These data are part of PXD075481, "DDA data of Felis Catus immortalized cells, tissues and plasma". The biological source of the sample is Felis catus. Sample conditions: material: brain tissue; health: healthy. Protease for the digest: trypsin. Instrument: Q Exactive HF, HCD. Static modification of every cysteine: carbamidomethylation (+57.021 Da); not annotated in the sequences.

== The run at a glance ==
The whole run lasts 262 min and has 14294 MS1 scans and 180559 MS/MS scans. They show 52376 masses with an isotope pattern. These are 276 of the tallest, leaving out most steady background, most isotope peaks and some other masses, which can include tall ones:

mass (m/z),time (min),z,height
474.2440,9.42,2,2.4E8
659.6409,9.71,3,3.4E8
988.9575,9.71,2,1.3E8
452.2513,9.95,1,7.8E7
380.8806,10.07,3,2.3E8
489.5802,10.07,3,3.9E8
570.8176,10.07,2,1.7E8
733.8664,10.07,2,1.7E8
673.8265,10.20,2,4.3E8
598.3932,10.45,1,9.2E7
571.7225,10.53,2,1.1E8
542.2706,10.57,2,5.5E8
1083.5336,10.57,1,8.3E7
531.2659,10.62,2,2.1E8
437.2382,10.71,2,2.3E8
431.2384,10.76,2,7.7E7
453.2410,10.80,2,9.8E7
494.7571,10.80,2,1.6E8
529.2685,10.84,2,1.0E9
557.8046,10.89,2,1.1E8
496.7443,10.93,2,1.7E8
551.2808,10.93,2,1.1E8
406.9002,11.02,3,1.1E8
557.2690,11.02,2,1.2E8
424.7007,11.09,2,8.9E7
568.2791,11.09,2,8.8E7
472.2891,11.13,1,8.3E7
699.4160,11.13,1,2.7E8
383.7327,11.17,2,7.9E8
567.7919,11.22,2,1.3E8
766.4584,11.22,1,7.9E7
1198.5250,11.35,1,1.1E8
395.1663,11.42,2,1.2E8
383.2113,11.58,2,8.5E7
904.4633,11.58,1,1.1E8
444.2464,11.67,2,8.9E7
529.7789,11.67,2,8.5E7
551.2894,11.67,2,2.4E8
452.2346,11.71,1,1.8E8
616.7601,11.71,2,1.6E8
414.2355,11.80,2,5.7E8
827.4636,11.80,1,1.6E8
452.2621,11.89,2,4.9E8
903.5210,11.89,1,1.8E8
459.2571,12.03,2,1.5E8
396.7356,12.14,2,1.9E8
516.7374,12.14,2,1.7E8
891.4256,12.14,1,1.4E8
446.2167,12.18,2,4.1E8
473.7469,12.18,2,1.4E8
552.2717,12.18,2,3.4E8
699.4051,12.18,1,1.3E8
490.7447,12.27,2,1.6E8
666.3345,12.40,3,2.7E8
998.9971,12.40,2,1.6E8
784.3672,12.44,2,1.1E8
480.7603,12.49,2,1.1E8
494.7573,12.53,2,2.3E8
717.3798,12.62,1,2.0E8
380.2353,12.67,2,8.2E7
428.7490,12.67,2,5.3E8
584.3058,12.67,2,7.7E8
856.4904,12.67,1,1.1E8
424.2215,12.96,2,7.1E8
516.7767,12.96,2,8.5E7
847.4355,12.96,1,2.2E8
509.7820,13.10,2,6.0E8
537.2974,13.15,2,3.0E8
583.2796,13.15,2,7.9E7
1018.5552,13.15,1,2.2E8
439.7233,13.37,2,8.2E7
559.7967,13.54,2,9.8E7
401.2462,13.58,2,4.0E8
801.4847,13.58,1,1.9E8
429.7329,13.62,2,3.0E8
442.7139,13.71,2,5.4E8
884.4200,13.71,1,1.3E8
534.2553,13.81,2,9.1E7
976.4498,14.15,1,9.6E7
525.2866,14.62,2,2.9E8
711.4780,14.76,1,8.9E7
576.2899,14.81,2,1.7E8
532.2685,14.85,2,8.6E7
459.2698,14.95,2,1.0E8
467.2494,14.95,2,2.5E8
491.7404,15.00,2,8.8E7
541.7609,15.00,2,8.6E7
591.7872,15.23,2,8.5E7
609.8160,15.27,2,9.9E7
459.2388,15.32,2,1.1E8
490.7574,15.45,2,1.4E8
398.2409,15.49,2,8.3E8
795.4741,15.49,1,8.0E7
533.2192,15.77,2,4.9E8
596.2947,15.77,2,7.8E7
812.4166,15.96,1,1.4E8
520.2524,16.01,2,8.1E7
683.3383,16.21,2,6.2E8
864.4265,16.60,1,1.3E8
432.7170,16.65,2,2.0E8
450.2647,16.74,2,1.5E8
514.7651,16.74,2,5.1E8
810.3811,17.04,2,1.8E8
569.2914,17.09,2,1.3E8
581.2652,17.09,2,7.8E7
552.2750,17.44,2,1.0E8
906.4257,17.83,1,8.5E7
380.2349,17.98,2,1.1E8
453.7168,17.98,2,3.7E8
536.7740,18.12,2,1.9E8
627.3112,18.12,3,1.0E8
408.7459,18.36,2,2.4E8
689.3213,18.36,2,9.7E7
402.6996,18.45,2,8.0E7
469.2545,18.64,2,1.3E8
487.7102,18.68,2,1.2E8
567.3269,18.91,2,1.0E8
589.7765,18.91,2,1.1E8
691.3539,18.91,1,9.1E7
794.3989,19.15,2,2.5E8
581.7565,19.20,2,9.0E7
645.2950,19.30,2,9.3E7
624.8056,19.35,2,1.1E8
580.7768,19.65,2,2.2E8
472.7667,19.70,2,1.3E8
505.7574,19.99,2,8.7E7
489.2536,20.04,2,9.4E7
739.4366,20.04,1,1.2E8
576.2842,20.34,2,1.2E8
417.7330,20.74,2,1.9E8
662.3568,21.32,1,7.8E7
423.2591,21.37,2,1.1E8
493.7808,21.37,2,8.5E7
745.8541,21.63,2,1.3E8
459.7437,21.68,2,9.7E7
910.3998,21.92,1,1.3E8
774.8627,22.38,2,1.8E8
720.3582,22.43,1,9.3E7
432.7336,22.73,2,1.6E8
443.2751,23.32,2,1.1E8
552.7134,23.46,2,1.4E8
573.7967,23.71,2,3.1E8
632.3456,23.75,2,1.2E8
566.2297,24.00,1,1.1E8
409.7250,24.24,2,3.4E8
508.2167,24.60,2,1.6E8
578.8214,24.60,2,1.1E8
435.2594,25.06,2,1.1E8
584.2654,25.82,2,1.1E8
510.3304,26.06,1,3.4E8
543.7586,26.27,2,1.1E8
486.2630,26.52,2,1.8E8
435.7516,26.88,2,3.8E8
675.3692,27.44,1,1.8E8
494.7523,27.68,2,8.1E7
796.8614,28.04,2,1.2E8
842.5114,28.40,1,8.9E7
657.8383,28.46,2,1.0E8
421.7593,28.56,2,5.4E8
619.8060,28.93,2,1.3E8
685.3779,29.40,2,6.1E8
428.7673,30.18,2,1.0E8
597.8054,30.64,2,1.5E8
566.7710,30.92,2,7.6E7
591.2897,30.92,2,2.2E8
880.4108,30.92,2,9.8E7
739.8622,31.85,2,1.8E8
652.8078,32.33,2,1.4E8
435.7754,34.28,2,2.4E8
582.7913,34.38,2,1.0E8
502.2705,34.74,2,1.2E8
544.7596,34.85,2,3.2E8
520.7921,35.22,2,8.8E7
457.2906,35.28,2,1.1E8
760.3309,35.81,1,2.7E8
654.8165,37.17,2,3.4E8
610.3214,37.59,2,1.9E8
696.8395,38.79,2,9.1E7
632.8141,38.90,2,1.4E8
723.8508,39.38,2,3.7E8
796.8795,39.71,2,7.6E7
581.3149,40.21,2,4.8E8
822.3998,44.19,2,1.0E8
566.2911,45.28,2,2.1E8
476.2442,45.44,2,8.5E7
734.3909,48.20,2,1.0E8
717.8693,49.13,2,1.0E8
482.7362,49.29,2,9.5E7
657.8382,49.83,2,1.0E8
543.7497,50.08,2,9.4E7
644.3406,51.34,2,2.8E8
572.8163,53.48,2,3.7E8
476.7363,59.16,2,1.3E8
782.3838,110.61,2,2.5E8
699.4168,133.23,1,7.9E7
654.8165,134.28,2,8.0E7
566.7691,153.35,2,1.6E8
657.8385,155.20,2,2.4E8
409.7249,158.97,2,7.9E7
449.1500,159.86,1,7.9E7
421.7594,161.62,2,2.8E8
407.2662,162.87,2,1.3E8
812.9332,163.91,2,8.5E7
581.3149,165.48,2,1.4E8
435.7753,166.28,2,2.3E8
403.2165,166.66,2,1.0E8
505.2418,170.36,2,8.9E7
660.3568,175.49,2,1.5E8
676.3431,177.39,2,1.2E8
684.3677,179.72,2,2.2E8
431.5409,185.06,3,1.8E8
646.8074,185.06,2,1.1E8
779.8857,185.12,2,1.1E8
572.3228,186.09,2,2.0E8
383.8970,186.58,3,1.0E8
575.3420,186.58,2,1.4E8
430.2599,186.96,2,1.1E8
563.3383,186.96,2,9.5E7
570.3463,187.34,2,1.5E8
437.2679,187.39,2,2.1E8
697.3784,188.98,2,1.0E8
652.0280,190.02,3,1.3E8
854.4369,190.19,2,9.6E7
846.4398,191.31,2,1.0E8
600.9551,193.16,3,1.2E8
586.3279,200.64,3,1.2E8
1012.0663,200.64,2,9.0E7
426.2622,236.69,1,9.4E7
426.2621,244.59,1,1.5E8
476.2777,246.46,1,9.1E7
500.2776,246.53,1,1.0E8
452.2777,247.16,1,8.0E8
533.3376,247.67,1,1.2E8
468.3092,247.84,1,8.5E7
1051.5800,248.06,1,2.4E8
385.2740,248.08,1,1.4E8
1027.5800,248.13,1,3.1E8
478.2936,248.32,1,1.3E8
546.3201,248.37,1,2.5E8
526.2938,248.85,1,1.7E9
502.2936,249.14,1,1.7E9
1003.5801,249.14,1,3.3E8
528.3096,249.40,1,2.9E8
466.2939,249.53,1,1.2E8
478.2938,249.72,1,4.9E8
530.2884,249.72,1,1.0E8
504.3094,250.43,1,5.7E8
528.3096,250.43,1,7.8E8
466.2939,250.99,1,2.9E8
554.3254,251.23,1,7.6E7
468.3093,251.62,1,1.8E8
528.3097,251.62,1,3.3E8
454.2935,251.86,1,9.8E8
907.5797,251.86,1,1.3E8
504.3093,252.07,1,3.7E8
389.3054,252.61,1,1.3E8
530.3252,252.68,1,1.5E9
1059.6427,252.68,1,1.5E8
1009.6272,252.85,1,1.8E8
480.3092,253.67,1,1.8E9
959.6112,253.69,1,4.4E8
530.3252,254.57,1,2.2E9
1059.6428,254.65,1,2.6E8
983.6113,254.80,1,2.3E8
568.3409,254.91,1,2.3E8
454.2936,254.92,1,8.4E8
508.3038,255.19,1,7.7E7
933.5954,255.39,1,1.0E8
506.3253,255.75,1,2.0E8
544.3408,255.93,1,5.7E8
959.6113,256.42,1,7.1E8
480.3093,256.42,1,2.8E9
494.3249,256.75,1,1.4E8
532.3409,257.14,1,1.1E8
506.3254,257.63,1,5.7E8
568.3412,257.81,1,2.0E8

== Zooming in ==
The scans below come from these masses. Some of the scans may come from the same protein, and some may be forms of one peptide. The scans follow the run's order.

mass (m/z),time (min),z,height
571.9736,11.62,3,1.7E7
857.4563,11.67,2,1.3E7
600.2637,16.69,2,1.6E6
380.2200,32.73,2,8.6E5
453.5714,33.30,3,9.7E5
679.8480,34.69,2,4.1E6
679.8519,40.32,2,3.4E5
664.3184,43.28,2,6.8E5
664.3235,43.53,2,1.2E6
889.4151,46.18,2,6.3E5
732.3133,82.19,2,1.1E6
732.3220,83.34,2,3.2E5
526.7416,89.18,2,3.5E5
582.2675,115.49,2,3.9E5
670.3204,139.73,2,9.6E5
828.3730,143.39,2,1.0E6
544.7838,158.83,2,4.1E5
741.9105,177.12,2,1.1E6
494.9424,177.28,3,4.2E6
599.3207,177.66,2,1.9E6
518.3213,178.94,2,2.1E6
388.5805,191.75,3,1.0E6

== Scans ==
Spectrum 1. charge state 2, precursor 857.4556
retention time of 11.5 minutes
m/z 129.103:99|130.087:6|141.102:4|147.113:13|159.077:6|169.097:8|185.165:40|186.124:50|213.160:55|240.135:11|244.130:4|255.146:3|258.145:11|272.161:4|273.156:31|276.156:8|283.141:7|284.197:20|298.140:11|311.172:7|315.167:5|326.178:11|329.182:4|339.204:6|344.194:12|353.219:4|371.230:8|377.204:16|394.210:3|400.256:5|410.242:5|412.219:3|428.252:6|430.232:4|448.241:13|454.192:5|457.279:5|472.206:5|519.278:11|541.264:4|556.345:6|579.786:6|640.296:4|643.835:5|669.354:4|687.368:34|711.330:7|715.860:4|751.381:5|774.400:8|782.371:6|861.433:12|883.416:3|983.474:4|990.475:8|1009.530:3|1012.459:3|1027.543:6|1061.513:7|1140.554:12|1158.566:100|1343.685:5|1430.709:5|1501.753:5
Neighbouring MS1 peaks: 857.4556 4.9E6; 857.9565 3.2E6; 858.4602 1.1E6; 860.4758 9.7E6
Fragment matches: 1158.566 = y12 | 129.103 = y1-18 | 213.160 = b2 | 186.124 = GK internal | 185.165 = a2 | 687.368 = y7 | 273.156 = SGK internal | 284.197 = b3 | 377.204 = y3 | 147.113 = y1 | 448.241 = y4 | 861.433 = y9 | 344.194 = ASGK internal | 1140.554 = y12-18 | 519.278 = y5 | 298.140 = PAE internal | 258.145 = y2-18 | 240.135 = PAA internal | 169.097 = PA internal | 774.400 = y8 | 276.156 = y2 | 371.230 = b4 | 990.475 = y10 | 1061.513 = y11 | 311.172 = PAAA internal | 428.252 = b5 | 579.786 = y12^2 | 556.345 = b6 | 130.087 = y1-17 | 1027.543 = b11 | 159.077 = AS internal | 1430.709 = y15 | 472.206 = PAESS internal | 643.835 = y13^2 | 410.242 = b5-18 | 751.381 = y16^2 | 400.256 = a5 | 315.167 = AAAT internal | 1501.753 = y16 | 1343.685 = y14 | 715.860 = y15^2 | 141.102 = PA-28 internal | 669.354 = b15^2 | 329.182 = LASG internal | 272.161 = LAS internal | 430.232 = y4-18 | 244.130 = AAT internal | 353.219 = b4-18 | 541.264 = PAAATE internal | 412.219 = PAAAT internal | 255.146 = SGK-18 internal | 1009.530 = b11-18
Ranked matches: {"VLASGKPAESSPAAATEK": "very strong"}
Protein: NADH dehydrogenase [ubiquinone] 1 alpha subcomplex subunit 7 (A0ABI8ASG2)

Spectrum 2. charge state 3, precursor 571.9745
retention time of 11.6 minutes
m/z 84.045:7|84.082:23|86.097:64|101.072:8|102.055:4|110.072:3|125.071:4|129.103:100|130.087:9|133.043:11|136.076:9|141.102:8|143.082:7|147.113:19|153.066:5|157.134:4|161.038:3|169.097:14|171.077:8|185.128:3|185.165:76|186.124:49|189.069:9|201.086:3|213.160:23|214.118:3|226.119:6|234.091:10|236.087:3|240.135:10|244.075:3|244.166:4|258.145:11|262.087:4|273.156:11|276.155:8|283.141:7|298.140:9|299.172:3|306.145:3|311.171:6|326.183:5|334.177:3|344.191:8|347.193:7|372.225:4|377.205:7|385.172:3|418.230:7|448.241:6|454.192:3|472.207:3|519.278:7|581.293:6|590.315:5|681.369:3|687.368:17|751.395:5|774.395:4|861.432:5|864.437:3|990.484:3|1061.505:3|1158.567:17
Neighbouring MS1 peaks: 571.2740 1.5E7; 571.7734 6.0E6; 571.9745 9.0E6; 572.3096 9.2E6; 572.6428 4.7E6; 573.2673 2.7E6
Same neutral mass as scan 1, at another charge and at about the same time. Recurring here: scan 1's y3, y4, y5, y7, y8, y9, y11 and y12.
Fragment matches: 129.103 = y1-18 | 185.165 = a2 | 86.097 = imm L/I | 186.124 = GK internal | 213.160 = b2 | 84.082 = imm K-17 | 147.113 = y1 | 687.368 = y7 | 1158.567 = y12 | 169.097 = PA internal | 258.145 = y2-18 | 273.156 = SGK internal | 240.135 = PAA internal | 298.140 = PAE internal | 130.087 = y1-17 | 141.102 = PA-28 internal | 344.191 = y7^2 | 276.155 = y2 | 377.205 = y3 | 143.082 = AA internal | 519.278 = y5 | 84.045 = imm E-18 | 448.241 = y4 | 311.171 = PAAA internal | 861.432 = y9 | 590.315 = y6 | 157.134 = LA-28 internal | 102.055 = imm E | 774.395 = y8 | 185.128 = LA internal | 1061.505 = y11 | 385.172 = PAES internal | 472.207 = PAESS internal | 201.086 = AE internal | 214.118 = AAA internal
Ranked matches: {"VLASGKPAESSPAAATEK": "very strong"}
Protein: NADH dehydrogenase [ubiquinone] 1 alpha subcomplex subunit 7 (A0ABI8ASG2)
Probable co-eluting peptide: CTQAVYAAEK (2+), giving 262.087 = b2 | 347.193 = y3 | 418.230 = y4 | 581.293 = y5 | 751.395 = y7

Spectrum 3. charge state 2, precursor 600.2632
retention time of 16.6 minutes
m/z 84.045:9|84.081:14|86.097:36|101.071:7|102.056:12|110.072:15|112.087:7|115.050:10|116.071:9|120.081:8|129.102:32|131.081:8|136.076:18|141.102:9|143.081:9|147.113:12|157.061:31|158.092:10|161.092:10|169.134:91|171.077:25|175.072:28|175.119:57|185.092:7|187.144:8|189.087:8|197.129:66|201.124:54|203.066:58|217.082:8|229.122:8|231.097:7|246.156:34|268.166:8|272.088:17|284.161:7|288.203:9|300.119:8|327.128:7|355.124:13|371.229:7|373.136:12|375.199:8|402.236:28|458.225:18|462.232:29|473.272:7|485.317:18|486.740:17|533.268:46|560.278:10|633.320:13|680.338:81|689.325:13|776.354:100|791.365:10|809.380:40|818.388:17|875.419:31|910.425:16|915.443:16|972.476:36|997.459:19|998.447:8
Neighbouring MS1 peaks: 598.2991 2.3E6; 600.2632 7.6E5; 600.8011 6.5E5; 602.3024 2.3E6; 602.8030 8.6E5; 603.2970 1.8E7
Fragment matches: 680.338 = y6 | 203.066 = b2 | 175.119 = y1 | 533.268 = y5 | 809.380 = y7 | 246.156 = y2 | 462.232 = y4 | 175.072 = a2 | 997.459 = y9 | 272.088 = b3-18 | 910.425 = y8 | 102.056 = imm E | 373.136 = b4-18 | 158.092 = y1-17 | 791.365 = y7-18 | 84.045 = imm E-18 | 375.199 = y3 | 120.081 = imm F | 112.087 = imm R-17
Ranked matches: {"SDSTEFASEAR": "very strong"}
Protein: Histidine kinase/HSP90-like ATPase domain-containing protein (TRAP1, A0ABI7WSF0)
Probable co-eluting peptide: DLPVSEQQER (2+), giving 560.278 = y4 | 689.325 = y5 | 776.354 = y6 | 875.419 = y7 | 972.476 = y8

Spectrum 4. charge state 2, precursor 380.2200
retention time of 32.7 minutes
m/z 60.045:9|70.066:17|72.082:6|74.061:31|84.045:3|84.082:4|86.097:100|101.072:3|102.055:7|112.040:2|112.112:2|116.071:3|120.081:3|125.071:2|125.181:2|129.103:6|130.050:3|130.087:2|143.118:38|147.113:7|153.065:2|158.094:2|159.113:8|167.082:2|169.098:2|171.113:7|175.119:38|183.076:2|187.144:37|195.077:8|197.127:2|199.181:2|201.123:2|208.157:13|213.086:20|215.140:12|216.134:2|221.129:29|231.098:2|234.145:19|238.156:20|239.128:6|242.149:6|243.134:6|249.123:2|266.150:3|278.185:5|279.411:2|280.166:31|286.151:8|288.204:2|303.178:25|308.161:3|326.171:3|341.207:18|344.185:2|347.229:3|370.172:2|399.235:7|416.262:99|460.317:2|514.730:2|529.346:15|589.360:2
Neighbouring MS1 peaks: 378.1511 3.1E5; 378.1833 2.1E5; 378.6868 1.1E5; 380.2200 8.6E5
Fragment matches: 86.097 = imm L/I | 416.262 = y4 | 175.119 = y1 | 187.144 = TL-28 internal | 74.061 = imm T | 303.178 = y3 | 213.086 = b2-18 | 529.346 = y5 | 215.140 = TL internal | 286.151 = y3-17 | 399.235 = y4-17 | 102.055 = a1 | 242.149 = LAG internal | 84.045 = imm E-18 | 326.171 = b3-18 | 197.127 = TL-18 internal | 344.185 = b3 | 158.094 = y1-17 | 231.098 = b2
Ranked matches: {"ETLLAGR": "strong"}
Protein: Major facilitator superfamily (MFS) profile domain-containing protein (SLC2A13, A0ABI7YPZ4)

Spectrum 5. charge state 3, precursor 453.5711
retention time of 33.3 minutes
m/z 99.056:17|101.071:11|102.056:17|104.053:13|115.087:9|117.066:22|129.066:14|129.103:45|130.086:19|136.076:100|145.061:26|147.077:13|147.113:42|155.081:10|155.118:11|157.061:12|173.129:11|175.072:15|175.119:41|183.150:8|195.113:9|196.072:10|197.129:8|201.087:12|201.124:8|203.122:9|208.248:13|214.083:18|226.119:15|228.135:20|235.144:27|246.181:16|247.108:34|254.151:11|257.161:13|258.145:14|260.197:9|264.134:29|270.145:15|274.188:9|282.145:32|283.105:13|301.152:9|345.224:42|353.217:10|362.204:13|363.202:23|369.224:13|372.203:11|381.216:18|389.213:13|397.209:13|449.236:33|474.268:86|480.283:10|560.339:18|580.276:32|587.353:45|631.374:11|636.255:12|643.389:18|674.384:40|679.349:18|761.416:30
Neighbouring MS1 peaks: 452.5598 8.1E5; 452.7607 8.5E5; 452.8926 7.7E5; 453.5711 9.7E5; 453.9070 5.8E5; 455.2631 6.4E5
Fragment matches: 129.103 = y1-18 | 147.113 = y1 | 449.236 = y4 | 580.276 = y5 | 282.145 = b3-18 | 761.416 = b8-18 | 130.086 = y1-17 | 679.349 = y6 | 381.216 = VPPS internal | 102.056 = a1 | 258.145 = y2-17 | 104.053 = imm M | 397.209 = b4 | 257.161 = y2-18 | 362.204 = y3 | 201.087 = b2 | 101.071 = imm Q | 480.283 = PPSVV internal
Ranked matches: {"EAVPPSVVMSSQK": "very strong"}
Protein: NADH dehydrogenase [ubiquinone] 1 alpha subcomplex subunit 7 (A0ABI8ASG2)

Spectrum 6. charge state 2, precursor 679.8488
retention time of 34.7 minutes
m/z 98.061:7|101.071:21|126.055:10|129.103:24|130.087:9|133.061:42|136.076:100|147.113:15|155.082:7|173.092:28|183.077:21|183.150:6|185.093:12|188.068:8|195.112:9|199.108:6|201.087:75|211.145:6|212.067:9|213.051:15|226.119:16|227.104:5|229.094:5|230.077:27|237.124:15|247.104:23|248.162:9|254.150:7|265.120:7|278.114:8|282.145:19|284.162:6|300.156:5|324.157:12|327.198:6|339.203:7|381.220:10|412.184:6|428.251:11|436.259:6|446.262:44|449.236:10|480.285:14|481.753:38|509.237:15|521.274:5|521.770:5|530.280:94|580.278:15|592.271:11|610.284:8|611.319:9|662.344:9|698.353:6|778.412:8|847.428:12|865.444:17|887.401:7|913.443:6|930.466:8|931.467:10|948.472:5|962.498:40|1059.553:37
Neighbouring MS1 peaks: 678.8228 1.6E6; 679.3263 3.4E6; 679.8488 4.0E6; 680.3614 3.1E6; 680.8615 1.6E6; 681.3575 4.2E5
Same neutral mass as scan 5, in a different charge state. The peaks in common include that scan's b2, y1, y4 and y5.
Fragment matches: 530.280 = y10^2 | 201.087 = b2 | 962.498 = y9 | 481.753 = y9^2 | 1059.553 = y10 | 173.092 = a2 | 129.103 = y1-18 | 101.071 = imm Q | 183.077 = b2-18 | 282.145 = b3-18 | 865.444 = y8 | 580.278 = y5 | 147.113 = y1 | 480.285 = PPSVV internal | 185.093 = PS internal | 847.428 = y8-18 | 449.236 = y4 | 195.112 = PP internal | 130.087 = y1-17 | 611.319 = PPSVVM internal | 778.412 = y7 | 284.162 = PSV internal | 300.156 = b3 | 521.770 = y10-17^2 | 521.274 = y10-18^2
Ranked matches: {"EAVPPSVVMSSQK": "very strong"}
Protein: NADH dehydrogenase [ubiquinone] 1 alpha subcomplex subunit 7 (A0ABI8ASG2)

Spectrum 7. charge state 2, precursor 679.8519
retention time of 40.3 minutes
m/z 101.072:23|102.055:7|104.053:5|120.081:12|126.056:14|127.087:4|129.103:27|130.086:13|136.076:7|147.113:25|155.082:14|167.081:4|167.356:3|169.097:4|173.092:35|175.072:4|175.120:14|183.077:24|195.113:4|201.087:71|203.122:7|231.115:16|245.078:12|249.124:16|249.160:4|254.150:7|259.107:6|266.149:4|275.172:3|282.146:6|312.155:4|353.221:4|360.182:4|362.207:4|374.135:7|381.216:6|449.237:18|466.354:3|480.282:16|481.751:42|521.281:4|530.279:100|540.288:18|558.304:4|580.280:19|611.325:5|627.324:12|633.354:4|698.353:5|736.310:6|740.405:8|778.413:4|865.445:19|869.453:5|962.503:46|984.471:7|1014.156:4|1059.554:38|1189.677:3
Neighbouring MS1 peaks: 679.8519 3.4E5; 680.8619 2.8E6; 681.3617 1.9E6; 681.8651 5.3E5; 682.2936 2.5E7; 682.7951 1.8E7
The same neutral mass as scan 5, at another charge, but 7 min later. Shared peaks include that scan's b2, y1, y3, y4 and y5.
Fragment matches: 530.279 = y10^2 | 201.087 = b2 | 962.503 = y9 | 481.751 = y9^2 | 1059.554 = y10 | 173.092 = a2 | 129.103 = y1-18 | 147.113 = y1 | 183.077 = b2-18 | 101.072 = imm Q | 865.445 = y8 | 580.280 = y5 | 449.237 = y4 | 480.282 = PPSVV internal | 231.115 = VM internal | 130.086 = y1-17 | 102.055 = a1 | 203.122 = VM-28 internal | 381.216 = VPPS internal | 282.146 = b3-18 | 104.053 = imm M | 611.325 = PPSVVM internal | 362.207 = y3 | 778.413 = y7 | 175.072 = SS internal | 195.113 = PP internal | 275.172 = y2
Ranked matches: {"EAVPPSVVMSSQK": "very strong"}
Protein: NADH dehydrogenase [ubiquinone] 1 alpha subcomplex subunit 7 (A0ABI8ASG2)

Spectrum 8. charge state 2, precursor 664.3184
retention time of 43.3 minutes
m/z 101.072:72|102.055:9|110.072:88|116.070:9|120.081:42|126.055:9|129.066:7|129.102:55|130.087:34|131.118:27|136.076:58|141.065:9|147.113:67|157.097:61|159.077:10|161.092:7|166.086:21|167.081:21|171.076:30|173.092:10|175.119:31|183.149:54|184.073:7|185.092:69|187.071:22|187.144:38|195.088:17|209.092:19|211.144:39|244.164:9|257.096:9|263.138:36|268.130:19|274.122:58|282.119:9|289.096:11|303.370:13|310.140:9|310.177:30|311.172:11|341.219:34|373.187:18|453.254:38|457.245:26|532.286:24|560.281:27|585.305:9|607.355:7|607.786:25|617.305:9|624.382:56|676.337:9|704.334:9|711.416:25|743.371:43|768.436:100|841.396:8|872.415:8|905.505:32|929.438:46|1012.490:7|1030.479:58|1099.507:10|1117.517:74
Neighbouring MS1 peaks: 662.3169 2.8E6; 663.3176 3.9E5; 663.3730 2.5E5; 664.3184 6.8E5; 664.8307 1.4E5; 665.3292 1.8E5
Fragment matches: 1117.517 = y10 | 101.072 = imm Q | 147.113 = y1 | 1030.479 = y9 | 136.076 = imm Y | 129.102 = y1-18 | 183.149 = a2 | 929.438 = y8 | 120.081 = imm F | 211.144 = b2 | 130.087 = y1-17 | 310.177 = y2 | 457.245 = y3 | 607.786 = y11^2 | 1099.507 = y10-18 | 102.055 = imm E | 585.305 = y4 | 872.415 = y7
Ranked matches: {"LPSTGEGTQFYK": "strong"}
Protein: heme oxygenase (biliverdin-producing) (HMOX2, A0ABI7WGS2)

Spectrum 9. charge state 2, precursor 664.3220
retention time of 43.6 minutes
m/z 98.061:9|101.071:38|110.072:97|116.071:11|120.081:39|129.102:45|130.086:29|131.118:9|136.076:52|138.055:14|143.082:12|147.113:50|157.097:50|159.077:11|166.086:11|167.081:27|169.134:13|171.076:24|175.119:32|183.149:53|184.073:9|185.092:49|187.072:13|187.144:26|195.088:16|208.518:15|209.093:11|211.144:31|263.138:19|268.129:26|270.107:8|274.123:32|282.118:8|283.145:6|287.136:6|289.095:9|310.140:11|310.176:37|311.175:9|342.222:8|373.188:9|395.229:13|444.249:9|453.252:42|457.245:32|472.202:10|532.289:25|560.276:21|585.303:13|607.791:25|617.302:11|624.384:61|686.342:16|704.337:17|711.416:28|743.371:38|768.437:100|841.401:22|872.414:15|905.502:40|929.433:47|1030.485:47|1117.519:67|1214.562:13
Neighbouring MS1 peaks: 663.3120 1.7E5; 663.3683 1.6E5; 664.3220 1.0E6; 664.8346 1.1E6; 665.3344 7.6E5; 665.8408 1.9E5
Same precursor as scan 8 and at about the same time. Recurring here: that scan's y2, y3, y4, y7, y8, y9, y10 and y11^2.
Fragment matches: 1117.519 = y10 | 183.149 = a2 | 136.076 = imm Y | 147.113 = y1 | 929.433 = y8 | 1030.485 = y9 | 129.102 = y1-18 | 120.081 = imm F | 101.071 = imm Q | 310.176 = y2 | 457.245 = y3 | 211.144 = b2 | 130.086 = y1-17 | 607.791 = y11^2 | 872.414 = y7 | 1214.562 = y11 | 585.303 = y4 | 472.202 = PSTGE internal | 287.136 = GTQ internal
Ranked matches: {"LPSTGEGTQFYK": "strong"}
Protein: heme oxygenase (biliverdin-producing) (HMOX2, A0ABI7WGS2)

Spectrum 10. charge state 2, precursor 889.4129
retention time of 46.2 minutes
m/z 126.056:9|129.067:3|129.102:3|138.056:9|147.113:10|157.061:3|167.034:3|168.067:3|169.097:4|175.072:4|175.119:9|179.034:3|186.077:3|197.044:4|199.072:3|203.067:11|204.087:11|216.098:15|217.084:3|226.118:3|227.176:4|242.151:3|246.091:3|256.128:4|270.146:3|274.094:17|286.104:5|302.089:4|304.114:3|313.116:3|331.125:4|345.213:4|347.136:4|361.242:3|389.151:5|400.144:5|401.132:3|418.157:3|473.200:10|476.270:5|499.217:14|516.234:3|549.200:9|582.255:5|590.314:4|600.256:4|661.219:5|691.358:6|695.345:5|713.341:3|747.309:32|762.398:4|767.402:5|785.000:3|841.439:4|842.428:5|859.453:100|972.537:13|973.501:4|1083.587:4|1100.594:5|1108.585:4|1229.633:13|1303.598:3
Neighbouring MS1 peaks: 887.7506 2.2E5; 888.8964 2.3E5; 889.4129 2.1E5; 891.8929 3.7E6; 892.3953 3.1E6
Fragment matches: 859.453 = y8 | 216.098 = TN internal | 499.217 = PATND internal | 1229.633 = y11 | 972.537 = y9 | 203.067 = b2 | 147.113 = y1 | 549.200 = b5 | 691.358 = y6 | 661.219 = b6-17 | 286.104 = b3-18 | 1100.594 = y10 | 400.144 = b4-18 | 476.270 = y4 | 389.151 = MEQ internal | 842.428 = y8-17 | 331.125 = DTN internal | 841.439 = y8-18 | 762.398 = y7 | 175.072 = a2 | 169.097 = PA internal | 590.314 = y5 | 347.136 = TNM internal | 129.102 = y1-18 | 313.116 = DTN-18 internal | 304.114 = b3 | 217.084 = DT internal | 361.242 = y3 | 246.091 = NM internal | 242.151 = QI internal | 401.132 = b4-17 | 418.157 = b4 | 199.072 = DT-18 internal | 270.146 = PAT internal
Ranked matches: {"SDTNMEQIPATNDTIK": "very strong"}
Protein: Mitogen-activated protein kinase kinase kinase 7 (MAP3K7, A0ABI7XKH2)

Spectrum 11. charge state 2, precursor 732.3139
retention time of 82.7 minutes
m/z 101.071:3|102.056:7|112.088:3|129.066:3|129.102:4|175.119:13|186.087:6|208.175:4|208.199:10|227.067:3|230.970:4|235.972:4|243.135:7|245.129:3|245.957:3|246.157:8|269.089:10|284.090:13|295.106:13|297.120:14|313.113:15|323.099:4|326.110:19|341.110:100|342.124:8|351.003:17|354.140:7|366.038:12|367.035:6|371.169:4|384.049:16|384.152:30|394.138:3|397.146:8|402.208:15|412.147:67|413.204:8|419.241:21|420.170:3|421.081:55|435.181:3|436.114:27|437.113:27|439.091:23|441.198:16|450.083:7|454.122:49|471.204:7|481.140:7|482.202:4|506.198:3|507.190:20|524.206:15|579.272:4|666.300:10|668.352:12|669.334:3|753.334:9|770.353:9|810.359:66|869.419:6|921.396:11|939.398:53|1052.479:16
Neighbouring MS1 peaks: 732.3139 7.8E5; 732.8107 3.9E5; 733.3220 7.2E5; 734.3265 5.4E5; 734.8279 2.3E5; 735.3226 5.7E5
Fragment matches: 341.110 = b4 | 412.147 = b5 | 810.359 = y7 | 939.398 = y8 | 384.152 = a5 | 419.241 = y3 | 1052.479 = y9 | 402.208 = y3-17 | 313.113 = a4 | 175.119 = y1 | 284.090 = b3 | 921.396 = y8-18 | 666.300 = y5 | 753.334 = y6 | 102.056 = imm E | 243.135 = LE internal | 186.087 = GGA internal | 323.099 = b4-18 | 579.272 = y4 | 245.129 = PF internal | 129.066 = GA internal | 112.088 = imm R-17 | 394.138 = b5-18 | 227.067 = b2 | 101.071 = imm Q
Ranked matches: {"[Gln->pyro-Glu]-QDGGALEGSSCPFR": "very strong"}
Protein: heme oxygenase (biliverdin-producing) (HMOX2, A0ABI7WGS2)

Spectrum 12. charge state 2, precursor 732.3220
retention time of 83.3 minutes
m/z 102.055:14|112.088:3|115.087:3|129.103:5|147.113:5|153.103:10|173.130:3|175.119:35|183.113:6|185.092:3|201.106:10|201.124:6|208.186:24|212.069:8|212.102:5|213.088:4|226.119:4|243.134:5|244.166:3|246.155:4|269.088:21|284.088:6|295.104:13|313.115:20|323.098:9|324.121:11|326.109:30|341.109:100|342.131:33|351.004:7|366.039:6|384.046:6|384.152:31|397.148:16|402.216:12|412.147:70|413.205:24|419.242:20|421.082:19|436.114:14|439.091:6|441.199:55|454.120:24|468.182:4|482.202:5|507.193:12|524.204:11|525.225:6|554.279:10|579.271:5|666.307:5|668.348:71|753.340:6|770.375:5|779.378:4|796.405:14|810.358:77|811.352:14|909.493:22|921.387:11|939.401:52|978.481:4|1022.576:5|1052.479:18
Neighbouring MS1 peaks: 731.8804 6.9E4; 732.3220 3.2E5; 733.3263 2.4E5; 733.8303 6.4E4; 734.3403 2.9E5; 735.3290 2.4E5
Same precursor as scan 11. The peaks in common include that scan's y1, y3, y4, y5, y6, y7, y8 and y9.
Fragment matches: 341.109 = b4 | 810.358 = y7 | 412.147 = b5 | 939.401 = y8 | 175.119 = y1 | 384.152 = a5 | 419.242 = y3 | 313.115 = a4 | 1052.479 = y9 | 102.055 = imm E | 402.216 = y3-17 | 921.387 = y8-18 | 323.098 = b4-18 | 284.088 = b3 | 753.340 = y6 | 525.225 = b6 | 666.307 = y5 | 243.134 = LE internal | 579.271 = y4 | 112.088 = imm R-17
Ranked matches: {"[Gln->pyro-Glu]-QDGGALEGSSCPFR": "very strong"}
Protein: heme oxygenase (biliverdin-producing) (HMOX2, A0ABI7WGS2)

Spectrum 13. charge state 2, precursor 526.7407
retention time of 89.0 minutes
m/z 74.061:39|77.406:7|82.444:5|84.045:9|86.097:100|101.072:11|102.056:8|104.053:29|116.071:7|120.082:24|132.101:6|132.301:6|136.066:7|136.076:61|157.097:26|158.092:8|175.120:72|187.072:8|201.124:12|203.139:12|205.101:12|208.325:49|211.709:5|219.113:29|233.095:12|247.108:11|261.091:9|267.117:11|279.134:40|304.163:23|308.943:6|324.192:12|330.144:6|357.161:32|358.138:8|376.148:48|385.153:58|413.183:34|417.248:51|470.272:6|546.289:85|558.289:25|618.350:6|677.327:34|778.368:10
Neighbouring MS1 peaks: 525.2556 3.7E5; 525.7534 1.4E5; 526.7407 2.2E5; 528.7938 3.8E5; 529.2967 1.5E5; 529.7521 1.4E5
Fragment matches: 86.097 = imm L/I | 546.289 = y4 | 175.120 = y1 | 136.076 = imm Y | 417.248 = y3 | 376.148 = b3 | 74.061 = imm T | 677.327 = y5 | 104.053 = imm M | 304.163 = y2 | 205.101 = TM-28 internal | 233.095 = TM internal | 101.072 = imm Q | 247.108 = a2 | 778.368 = y6 | 261.091 = ME internal | 84.045 = a1 | 358.138 = b3-18 | 102.056 = imm E | 158.092 = y1-17
Ranked matches: {"[Gln->pyro-Glu]-QYTMELER": "very strong"}
Protein: UDP-N-acetylglucosamine--peptide N-acetylglucosaminyltransferase 110 kDa subunit (OGT, A0ABI7X0A3)

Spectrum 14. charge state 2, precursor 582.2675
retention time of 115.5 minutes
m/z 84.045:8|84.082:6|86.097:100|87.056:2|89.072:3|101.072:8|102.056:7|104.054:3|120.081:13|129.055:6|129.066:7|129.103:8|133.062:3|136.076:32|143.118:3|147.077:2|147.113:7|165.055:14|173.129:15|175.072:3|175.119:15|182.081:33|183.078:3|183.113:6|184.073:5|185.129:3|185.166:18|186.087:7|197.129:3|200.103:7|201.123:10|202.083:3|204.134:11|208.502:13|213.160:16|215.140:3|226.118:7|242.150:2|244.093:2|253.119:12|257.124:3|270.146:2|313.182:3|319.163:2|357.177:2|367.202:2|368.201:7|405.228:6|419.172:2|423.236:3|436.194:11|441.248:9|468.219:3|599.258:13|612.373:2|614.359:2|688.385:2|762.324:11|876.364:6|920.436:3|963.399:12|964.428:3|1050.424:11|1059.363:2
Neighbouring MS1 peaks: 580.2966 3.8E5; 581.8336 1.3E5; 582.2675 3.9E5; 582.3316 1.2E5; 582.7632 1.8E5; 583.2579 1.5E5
Fragment matches: 86.097 = imm L/I | 136.076 = imm Y | 175.119 = y1 | 173.129 = a2 | 599.258 = y4 | 963.399 = y7 | 436.194 = y3 | 762.324 = y5 | 1050.424 = y8 | 201.123 = b2 | 876.364 = y6 | 183.113 = b2-18 | 184.073 = SN-18 internal | 202.083 = SN internal | 175.072 = SS internal | 419.172 = y3-17 | 147.077 = SS-28 internal | 270.146 = b3-18 | 87.056 = imm N
Ranked matches: {"LSSNYYCTR": "very strong"}
Protein: NADH dehydrogenase [ubiquinone] 1 alpha subcomplex subunit 7 (A0ABI8ASG2)

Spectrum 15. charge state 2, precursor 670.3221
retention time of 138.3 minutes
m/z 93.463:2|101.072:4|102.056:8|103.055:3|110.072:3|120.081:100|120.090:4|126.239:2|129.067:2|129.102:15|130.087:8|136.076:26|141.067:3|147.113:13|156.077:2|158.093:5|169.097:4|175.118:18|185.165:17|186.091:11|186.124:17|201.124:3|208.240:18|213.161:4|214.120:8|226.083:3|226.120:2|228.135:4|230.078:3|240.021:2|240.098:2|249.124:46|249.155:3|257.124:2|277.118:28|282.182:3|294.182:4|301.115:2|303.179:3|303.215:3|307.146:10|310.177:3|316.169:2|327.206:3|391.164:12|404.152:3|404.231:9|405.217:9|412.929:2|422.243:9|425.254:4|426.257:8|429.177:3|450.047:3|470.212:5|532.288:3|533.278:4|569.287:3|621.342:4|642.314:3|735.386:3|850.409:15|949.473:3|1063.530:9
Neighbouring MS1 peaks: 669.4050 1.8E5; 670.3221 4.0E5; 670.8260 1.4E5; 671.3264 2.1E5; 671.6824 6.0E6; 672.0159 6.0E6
Fragment matches: 120.081 = imm F | 249.124 = a2 | 277.118 = b2 | 186.124 = NV-28 internal | 850.409 = y7 | 129.102 = y1-18 | 147.113 = y1 | 391.164 = b3 | 186.091 = NA internal | 405.217 = y3-17 | 422.243 = y3 | 1063.530 = y9 | 404.231 = y3-18 | 214.120 = NV internal | 130.087 = y1-17 | 102.056 = imm E | 158.093 = NA-28 internal | 101.072 = imm Q | 294.182 = y2 | 621.342 = y5 | 533.278 = y4-17 | 949.473 = y8 | 532.288 = y4-18 | 735.386 = y6 | 230.078 = DN internal | 429.177 = DNAQ internal | 301.115 = DNA internal | 257.124 = QQ internal
Ranked matches: {"FENVDNAQQFK": "very strong"}
Protein: heme oxygenase (biliverdin-producing) (HMOX2, A0ABI7WGS2)

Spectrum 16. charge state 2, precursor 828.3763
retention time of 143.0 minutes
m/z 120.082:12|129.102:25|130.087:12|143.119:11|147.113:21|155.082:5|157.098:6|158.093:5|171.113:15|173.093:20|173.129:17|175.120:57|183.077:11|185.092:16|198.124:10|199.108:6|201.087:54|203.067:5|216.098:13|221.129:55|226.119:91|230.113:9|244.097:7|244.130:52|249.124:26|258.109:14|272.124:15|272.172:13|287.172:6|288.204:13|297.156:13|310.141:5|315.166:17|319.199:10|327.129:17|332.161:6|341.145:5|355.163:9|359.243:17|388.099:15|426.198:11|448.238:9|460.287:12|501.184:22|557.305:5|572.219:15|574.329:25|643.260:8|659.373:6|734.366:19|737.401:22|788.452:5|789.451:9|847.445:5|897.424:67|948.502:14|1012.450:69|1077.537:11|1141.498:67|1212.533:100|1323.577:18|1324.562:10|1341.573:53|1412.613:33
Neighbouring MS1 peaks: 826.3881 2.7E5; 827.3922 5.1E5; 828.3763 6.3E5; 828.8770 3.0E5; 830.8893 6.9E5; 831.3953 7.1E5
Fragment matches: 1212.533 = y10 | 226.119 = b3-18 | 1012.450 = y8 | 897.424 = y7 | 1141.498 = y9 | 175.120 = y1 | 201.087 = AE internal | 1341.573 = y11 | 244.130 = b3 | 1412.613 = y12 | 574.329 = y5 | 737.401 = y6 | 173.093 = TA internal | 1323.577 = y11-18 | 315.166 = b4 | 359.243 = y3 | 171.113 = VA internal | 272.124 = AEA internal | 288.204 = y2 | 297.156 = b4-18 | 216.098 = NT internal | 460.287 = y4 | 426.198 = b5-18 | 183.077 = AE-18 internal | 143.119 = VA-28 internal | 1324.562 = y11-17 | 287.172 = a4 | 158.093 = y1-17 | 155.082 = TA-18 internal | 557.305 = y5-17
Ranked matches: {"GSVAEAEDCYNTALR": "very strong"}
Protein: UDP-N-acetylglucosamine--peptide N-acetylglucosaminyltransferase 110 kDa subunit (OGT, A0ABI7X0A3)

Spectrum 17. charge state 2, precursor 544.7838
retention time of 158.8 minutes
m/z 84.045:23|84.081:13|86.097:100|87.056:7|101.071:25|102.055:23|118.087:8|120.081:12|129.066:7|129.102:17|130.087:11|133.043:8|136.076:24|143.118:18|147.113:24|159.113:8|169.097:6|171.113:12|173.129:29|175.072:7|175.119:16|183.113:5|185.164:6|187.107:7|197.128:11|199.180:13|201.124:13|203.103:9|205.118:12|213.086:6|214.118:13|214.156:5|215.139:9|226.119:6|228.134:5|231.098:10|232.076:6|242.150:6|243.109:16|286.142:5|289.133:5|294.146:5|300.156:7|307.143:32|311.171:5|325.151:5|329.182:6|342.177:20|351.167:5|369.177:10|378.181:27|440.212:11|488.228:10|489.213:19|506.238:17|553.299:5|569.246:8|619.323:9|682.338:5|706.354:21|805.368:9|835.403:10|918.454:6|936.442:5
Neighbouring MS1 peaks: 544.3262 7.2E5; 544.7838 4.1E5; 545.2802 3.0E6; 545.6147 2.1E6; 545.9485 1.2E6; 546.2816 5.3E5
Fragment matches: 86.097 = imm L/I | 84.045 = imm E-18 | 102.055 = imm E | 143.118 = a2 | 175.119 = y1 | 171.113 = b2 | 805.368 = y7 | 918.454 = y8
Ranked matches: {"AVLGDDEITR": "weak"}
Protein: Disks large homolog 1 (DLG1, A0ABI7X7U5), if the peptide is right
Probable co-eluting peptide: VNQIGSVTESIQACK (3+), giving 147.113 = y1 | 214.118 = b2 | 307.143 = y2 | 342.177 = b3 | 378.181 = y3 | 506.238 = y4 | 619.323 = y5 | 706.354 = y6 | 835.403 = y7 | 936.442 = y8

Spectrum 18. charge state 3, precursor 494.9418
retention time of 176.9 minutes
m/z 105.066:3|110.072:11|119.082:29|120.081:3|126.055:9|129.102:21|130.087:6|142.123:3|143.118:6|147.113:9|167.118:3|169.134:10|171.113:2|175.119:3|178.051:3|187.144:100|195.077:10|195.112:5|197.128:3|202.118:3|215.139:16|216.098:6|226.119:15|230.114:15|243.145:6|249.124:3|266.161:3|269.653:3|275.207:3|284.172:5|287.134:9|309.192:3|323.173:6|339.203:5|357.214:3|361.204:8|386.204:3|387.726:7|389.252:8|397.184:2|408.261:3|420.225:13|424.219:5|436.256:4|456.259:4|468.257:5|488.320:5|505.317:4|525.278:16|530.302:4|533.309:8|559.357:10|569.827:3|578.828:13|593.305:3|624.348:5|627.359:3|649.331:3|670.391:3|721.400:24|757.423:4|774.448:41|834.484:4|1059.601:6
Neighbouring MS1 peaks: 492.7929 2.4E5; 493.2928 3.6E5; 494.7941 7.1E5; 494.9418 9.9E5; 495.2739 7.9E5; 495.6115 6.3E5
Fragment matches: 721.400 = y7 | 129.102 = y1-18 | 525.278 = y5 | 230.114 = b2 | 226.119 = y4-17^2 | 420.225 = QPPP internal | 578.828 = y11^2 | 110.072 = imm H | 147.113 = y1 | 533.309 = PPPQL internal | 361.204 = y7^2 | 1059.601 = y10 | 130.087 = y1-17 | 323.173 = QPP internal | 284.172 = y2 | 424.219 = b4 | 468.257 = y4 | 624.348 = y6 | 339.203 = PQL internal | 436.256 = PPQL internal | 834.484 = y8 | 530.302 = y10^2 | 266.161 = y2-18 | 627.359 = y12^2 | 569.827 = y11-18^2 | 202.118 = a2 | 649.331 = b6
Ranked matches: {"TQPPPQLPVGPSHK": "very strong"}
Protein: NADH dehydrogenase [ubiquinone] 1 alpha subcomplex subunit 7 (A0ABI8ASG2)
Probable co-eluting peptide: TISQAVNKK (2+), giving 215.139 = b2 | 275.207 = y2 | 389.252 = y3 | 488.320 = y4 | 559.357 = y5 | 774.448 = y7

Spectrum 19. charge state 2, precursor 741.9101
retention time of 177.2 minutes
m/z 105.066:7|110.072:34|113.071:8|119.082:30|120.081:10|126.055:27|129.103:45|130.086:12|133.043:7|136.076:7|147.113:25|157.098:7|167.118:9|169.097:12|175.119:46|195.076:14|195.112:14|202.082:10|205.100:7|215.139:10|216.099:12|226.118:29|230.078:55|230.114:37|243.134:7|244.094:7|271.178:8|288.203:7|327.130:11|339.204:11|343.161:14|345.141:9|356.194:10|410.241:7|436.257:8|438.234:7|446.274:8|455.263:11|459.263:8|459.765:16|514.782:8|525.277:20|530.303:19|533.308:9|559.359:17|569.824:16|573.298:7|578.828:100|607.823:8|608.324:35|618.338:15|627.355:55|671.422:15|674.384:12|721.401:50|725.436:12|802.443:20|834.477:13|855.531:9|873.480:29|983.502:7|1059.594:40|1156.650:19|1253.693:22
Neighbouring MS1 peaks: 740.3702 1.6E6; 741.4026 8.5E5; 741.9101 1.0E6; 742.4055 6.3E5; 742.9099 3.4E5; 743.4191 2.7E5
The same neutral mass as scan 18, in a different charge state and at about the same time. Recurring here: scan 18's y1, y5, y7, y8, y10, y10^2, y11^2 and y12^2.
Fragment matches: 578.828 = y11^2 | 627.355 = y12^2 | 721.401 = y7 | 129.103 = y1-18 | 1059.594 = y10 | 230.114 = b2 | 110.072 = imm H | 226.118 = QP internal | 147.113 = y1 | 1253.693 = y12 | 525.277 = y5 | 1156.650 = y11 | 530.303 = y10^2 | 569.824 = y11-18^2 | 195.112 = PP internal | 834.477 = y8 | 130.086 = y1-17 | 339.204 = PQL internal | 167.118 = PP-28 internal | 533.308 = PPPQL internal | 436.257 = PPQL internal | 438.234 = PVGPS internal | 157.098 = VG internal
Ranked matches: {"TQPPPQLPVGPSHK": "very strong"}
Protein: NADH dehydrogenase [ubiquinone] 1 alpha subcomplex subunit 7 (A0ABI8ASG2)

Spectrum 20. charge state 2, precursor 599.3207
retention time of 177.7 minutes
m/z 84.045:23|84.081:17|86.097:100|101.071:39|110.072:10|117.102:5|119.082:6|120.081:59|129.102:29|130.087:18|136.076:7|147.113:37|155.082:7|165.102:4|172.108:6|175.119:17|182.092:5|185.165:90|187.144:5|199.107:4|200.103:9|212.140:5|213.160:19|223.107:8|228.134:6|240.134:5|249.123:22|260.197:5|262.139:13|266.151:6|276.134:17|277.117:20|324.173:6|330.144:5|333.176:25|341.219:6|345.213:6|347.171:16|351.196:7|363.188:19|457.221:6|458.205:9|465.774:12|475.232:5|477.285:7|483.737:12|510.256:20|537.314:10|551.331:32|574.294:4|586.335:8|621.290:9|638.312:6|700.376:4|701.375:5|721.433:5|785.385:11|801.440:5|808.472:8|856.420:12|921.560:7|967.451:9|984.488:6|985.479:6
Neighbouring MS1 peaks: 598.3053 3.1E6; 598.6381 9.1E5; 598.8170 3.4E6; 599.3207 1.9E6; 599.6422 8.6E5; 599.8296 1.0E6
Fragment matches: 86.097 = imm L/I | 185.165 = a2 | 120.081 = imm F | 101.071 = imm Q | 147.113 = y1 | 129.102 = y1-18 | 84.045 = imm Q-17 | 249.123 = FT internal | 510.256 = y4 | 213.160 = b2 | 363.188 = y3 | 130.087 = y1-17 | 276.134 = FQ internal | 84.081 = imm K-17 | 347.171 = QAF internal | 262.139 = y2 | 483.737 = y8-18^2 | 856.420 = y7 | 785.385 = y6 | 967.451 = y8-17 | 621.290 = y5-17 | 200.103 = QA internal | 341.219 = b3 | 228.134 = VQ internal | 984.488 = y8 | 172.108 = QA-28 internal | 638.312 = y5 | 475.232 = QAFQ internal
Ranked matches: {"LVQAFQFTDK via the M+1 peak": "strong"}
Protein: Peroxiredoxin-1 (PRDX1, A0ABI8A017)

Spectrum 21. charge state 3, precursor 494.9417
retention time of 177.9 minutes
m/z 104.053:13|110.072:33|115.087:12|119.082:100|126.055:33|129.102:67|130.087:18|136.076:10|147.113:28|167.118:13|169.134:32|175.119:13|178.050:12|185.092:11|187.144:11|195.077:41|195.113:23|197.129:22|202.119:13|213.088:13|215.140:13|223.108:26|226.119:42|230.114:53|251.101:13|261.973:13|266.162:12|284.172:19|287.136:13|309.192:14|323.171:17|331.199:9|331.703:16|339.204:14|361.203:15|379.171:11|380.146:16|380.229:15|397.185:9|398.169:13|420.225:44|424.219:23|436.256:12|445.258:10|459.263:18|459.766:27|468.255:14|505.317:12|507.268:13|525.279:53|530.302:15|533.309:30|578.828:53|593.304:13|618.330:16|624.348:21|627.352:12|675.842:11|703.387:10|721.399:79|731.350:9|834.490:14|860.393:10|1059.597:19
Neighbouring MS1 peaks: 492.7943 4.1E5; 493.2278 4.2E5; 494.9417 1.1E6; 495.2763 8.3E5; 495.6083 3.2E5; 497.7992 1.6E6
Same precursor as scan 18. Shared peaks include scan 18's y6, y7, y7^2, y8, y10, y10^2, y11^2 and y12^2.
Fragment matches: 721.399 = y7 | 129.102 = y1-18 | 525.279 = y5 | 578.828 = y11^2 | 230.114 = b2 | 420.225 = QPPP internal | 226.119 = y4-17^2 | 110.072 = imm H | 533.309 = PPPQL internal | 147.113 = y1 | 424.219 = b4 | 624.348 = y6 | 1059.597 = y10 | 284.172 = y2 | 130.087 = y1-17 | 323.171 = QPP internal | 361.203 = y7^2 | 530.302 = y10^2 | 468.255 = y4 | 834.490 = y8 | 339.204 = PQL internal | 213.088 = b2-17 | 202.119 = a2 | 507.268 = y5-18 | 436.256 = PPQL internal | 266.162 = y2-18 | 627.352 = y12^2 | 379.171 = GPSH internal | 703.387 = y7-18
Ranked matches: {"TQPPPQLPVGPSHK": "very strong"}
Protein: NADH dehydrogenase [ubiquinone] 1 alpha subcomplex subunit 7 (A0ABI8ASG2)

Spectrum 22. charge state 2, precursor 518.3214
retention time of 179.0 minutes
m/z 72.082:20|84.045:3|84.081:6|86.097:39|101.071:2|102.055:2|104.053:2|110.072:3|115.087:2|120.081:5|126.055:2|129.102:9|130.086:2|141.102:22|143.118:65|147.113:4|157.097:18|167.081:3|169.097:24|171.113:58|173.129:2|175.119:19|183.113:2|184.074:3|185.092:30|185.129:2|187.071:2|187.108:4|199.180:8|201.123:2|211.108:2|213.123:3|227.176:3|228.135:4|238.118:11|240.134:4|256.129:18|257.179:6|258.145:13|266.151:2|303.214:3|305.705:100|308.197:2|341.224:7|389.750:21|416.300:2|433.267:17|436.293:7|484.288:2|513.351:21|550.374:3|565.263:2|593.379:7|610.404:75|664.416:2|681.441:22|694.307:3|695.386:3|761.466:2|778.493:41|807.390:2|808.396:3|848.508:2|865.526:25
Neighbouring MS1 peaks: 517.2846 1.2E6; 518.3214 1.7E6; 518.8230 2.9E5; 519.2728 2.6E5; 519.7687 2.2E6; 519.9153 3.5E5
Fragment matches: 305.705 = y5^2 | 610.404 = y5 | 143.118 = a2 | 171.113 = b2 | 778.493 = y7 | 86.097 = imm L/I | 185.092 = SP internal | 865.526 = y8 | 169.097 = PA internal | 141.102 = PA-28 internal | 681.441 = y6 | 513.351 = y4 | 389.750 = y7^2 | 72.082 = imm V | 175.119 = y1 | 256.129 = SPA internal | 157.097 = SP-28 internal | 433.267 = y8^2 | 258.145 = b3 | 238.118 = SPA-18 internal | 436.293 = PPIK internal | 341.224 = y6^2 | 593.379 = y5-17 | 84.081 = imm K-17 | 187.108 = VS internal | 240.134 = b3-18 | 167.081 = SP-18 internal | 303.214 = y2 | 266.151 = PAP internal | 416.300 = y3 | 664.416 = y6-17 | 761.466 = y7-17 | 308.197 = PPI internal
Ranked matches: {"AVSPAPPIKR": "very strong"}
Protein: NADH dehydrogenase [ubiquinone] 1 alpha subcomplex subunit 7 (A0ABI8ASG2)

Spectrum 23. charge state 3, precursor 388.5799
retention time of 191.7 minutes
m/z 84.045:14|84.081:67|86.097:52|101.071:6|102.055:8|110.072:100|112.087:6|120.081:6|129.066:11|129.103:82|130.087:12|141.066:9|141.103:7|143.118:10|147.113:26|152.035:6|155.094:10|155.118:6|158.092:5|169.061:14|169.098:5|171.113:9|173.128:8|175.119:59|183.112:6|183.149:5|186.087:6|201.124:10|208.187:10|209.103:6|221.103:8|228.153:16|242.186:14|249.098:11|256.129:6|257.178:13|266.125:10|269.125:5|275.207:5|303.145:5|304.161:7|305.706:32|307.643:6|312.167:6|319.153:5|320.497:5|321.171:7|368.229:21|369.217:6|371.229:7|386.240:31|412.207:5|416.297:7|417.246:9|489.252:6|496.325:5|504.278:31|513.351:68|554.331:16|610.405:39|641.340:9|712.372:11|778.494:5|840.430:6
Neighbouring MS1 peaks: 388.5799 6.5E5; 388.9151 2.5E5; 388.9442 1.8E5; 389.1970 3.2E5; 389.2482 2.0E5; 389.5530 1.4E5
Against scan 22, the neutral mass is about 128.09 Da heavier. Recurring here: that scan's y1, y3, y4, y5, y5^2 and y7. Shifted by that mass: scan 22's b3 to 386.240 (b4 here).
Fragment matches: 513.351 = y4 | 84.081 = imm K-17 | 175.119 = y1 | 86.097 = imm L/I | 610.405 = y5 | 305.706 = y5^2 | 386.240 = b4 | 368.229 = b4-18 | 554.331 = b6 | 257.178 = y4^2 | 416.297 = y3 | 141.103 = b3-18^2 | 112.087 = imm R-17 | 369.217 = b4-17 | 183.112 = b2-17 | 256.129 = SPA internal | 778.494 = y7 | 158.092 = y1-17 | 496.325 = y4-17
Ranked matches: {"KAVSPAPPIKR": "very strong"}
Protein: NADH dehydrogenase [ubiquinone] 1 alpha subcomplex subunit 7 (A0ABI8ASG2)
Probable co-eluting peptide: GQHQAHSLER (3+), giving 186.087 = b2 | 304.161 = y2 | 417.246 = y3 | 504.278 = y4 | 641.340 = y5 | 712.372 = y6 | 840.430 = y7

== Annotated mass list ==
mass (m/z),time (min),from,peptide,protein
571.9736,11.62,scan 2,VLASGKPAESSPAAATEK,NADH dehydrogenase [ubiquinone] 1 alpha subcomplex subunit 7 (A0ABI8ASG2)
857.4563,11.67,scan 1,VLASGKPAESSPAAATEK,NADH dehydrogenase [ubiquinone] 1 alpha subcomplex subunit 7 (A0ABI8ASG2)
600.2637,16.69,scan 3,SDSTEFASEAR,TRAP1
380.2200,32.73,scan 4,ETLLAGR,SLC2A13
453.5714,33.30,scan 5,EAVPPSVVMSSQK,NADH dehydrogenase [ubiquinone] 1 alpha subcomplex subunit 7 (A0ABI8ASG2)
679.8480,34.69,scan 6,EAVPPSVVMSSQK,NADH dehydrogenase [ubiquinone] 1 alpha subcomplex subunit 7 (A0ABI8ASG2)
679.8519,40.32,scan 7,EAVPPSVVMSSQK,NADH dehydrogenase [ubiquinone] 1 alpha subcomplex subunit 7 (A0ABI8ASG2)
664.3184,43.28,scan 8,LPSTGEGTQFYK,HMOX2
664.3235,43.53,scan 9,LPSTGEGTQFYK,HMOX2
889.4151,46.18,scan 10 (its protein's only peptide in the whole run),SDTNMEQIPATNDTIK,MAP3K7 (rests on one peptide)
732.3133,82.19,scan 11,[Gln->pyro-Glu]-QDGGALEGSSCPFR,HMOX2
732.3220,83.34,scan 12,[Gln->pyro-Glu]-QDGGALEGSSCPFR,HMOX2
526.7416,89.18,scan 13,[Gln->pyro-Glu]-QYTMELER,OGT
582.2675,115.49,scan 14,LSSNYYCTR,NADH dehydrogenase [ubiquinone] 1 alpha subcomplex subunit 7 (A0ABI8ASG2)
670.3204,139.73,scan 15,FENVDNAQQFK,HMOX2
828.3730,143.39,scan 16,GSVAEAEDCYNTALR,OGT
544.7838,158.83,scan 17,AVLGDDEITR (uncertain),"DLG1, if the peptide is right"
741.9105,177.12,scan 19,TQPPPQLPVGPSHK,NADH dehydrogenase [ubiquinone] 1 alpha subcomplex subunit 7 (A0ABI8ASG2)
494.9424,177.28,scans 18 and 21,TQPPPQLPVGPSHK,NADH dehydrogenase [ubiquinone] 1 alpha subcomplex subunit 7 (A0ABI8ASG2)
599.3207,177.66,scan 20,LVQAFQFTDK via the M+1 peak,PRDX1
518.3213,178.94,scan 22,AVSPAPPIKR,NADH dehydrogenase [ubiquinone] 1 alpha subcomplex subunit 7 (A0ABI8ASG2)
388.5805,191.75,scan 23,KAVSPAPPIKR,NADH dehydrogenase [ubiquinone] 1 alpha subcomplex subunit 7 (A0ABI8ASG2)

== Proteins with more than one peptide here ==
- Scans 1, 2, 5, 6, 7, 14, 18, 19, 21, 22 and 23: 6 peptides of NADH dehydrogenase [ubiquinone] 1 alpha subcomplex subunit 7 (A0ABI8ASG2). These scans cover residues 54-76 and 81-122 of its 132 residues.
- Scans 8, 9, 11, 12 and 15: 3 peptides of heme oxygenase (biliverdin-producing) (HMOX2, A0ABI7WGS2). These scans cover residues 177-199 and 272-285 of its 316 residues.
- Scans 13 and 16: 2 peptides of UDP-N-acetylglucosamine--peptide N-acetylglucosaminyltransferase 110 kDa subunit (OGT, A0ABI7X0A3). These scans cover residues 307-321 and 1011-1018 of its 1045 residues.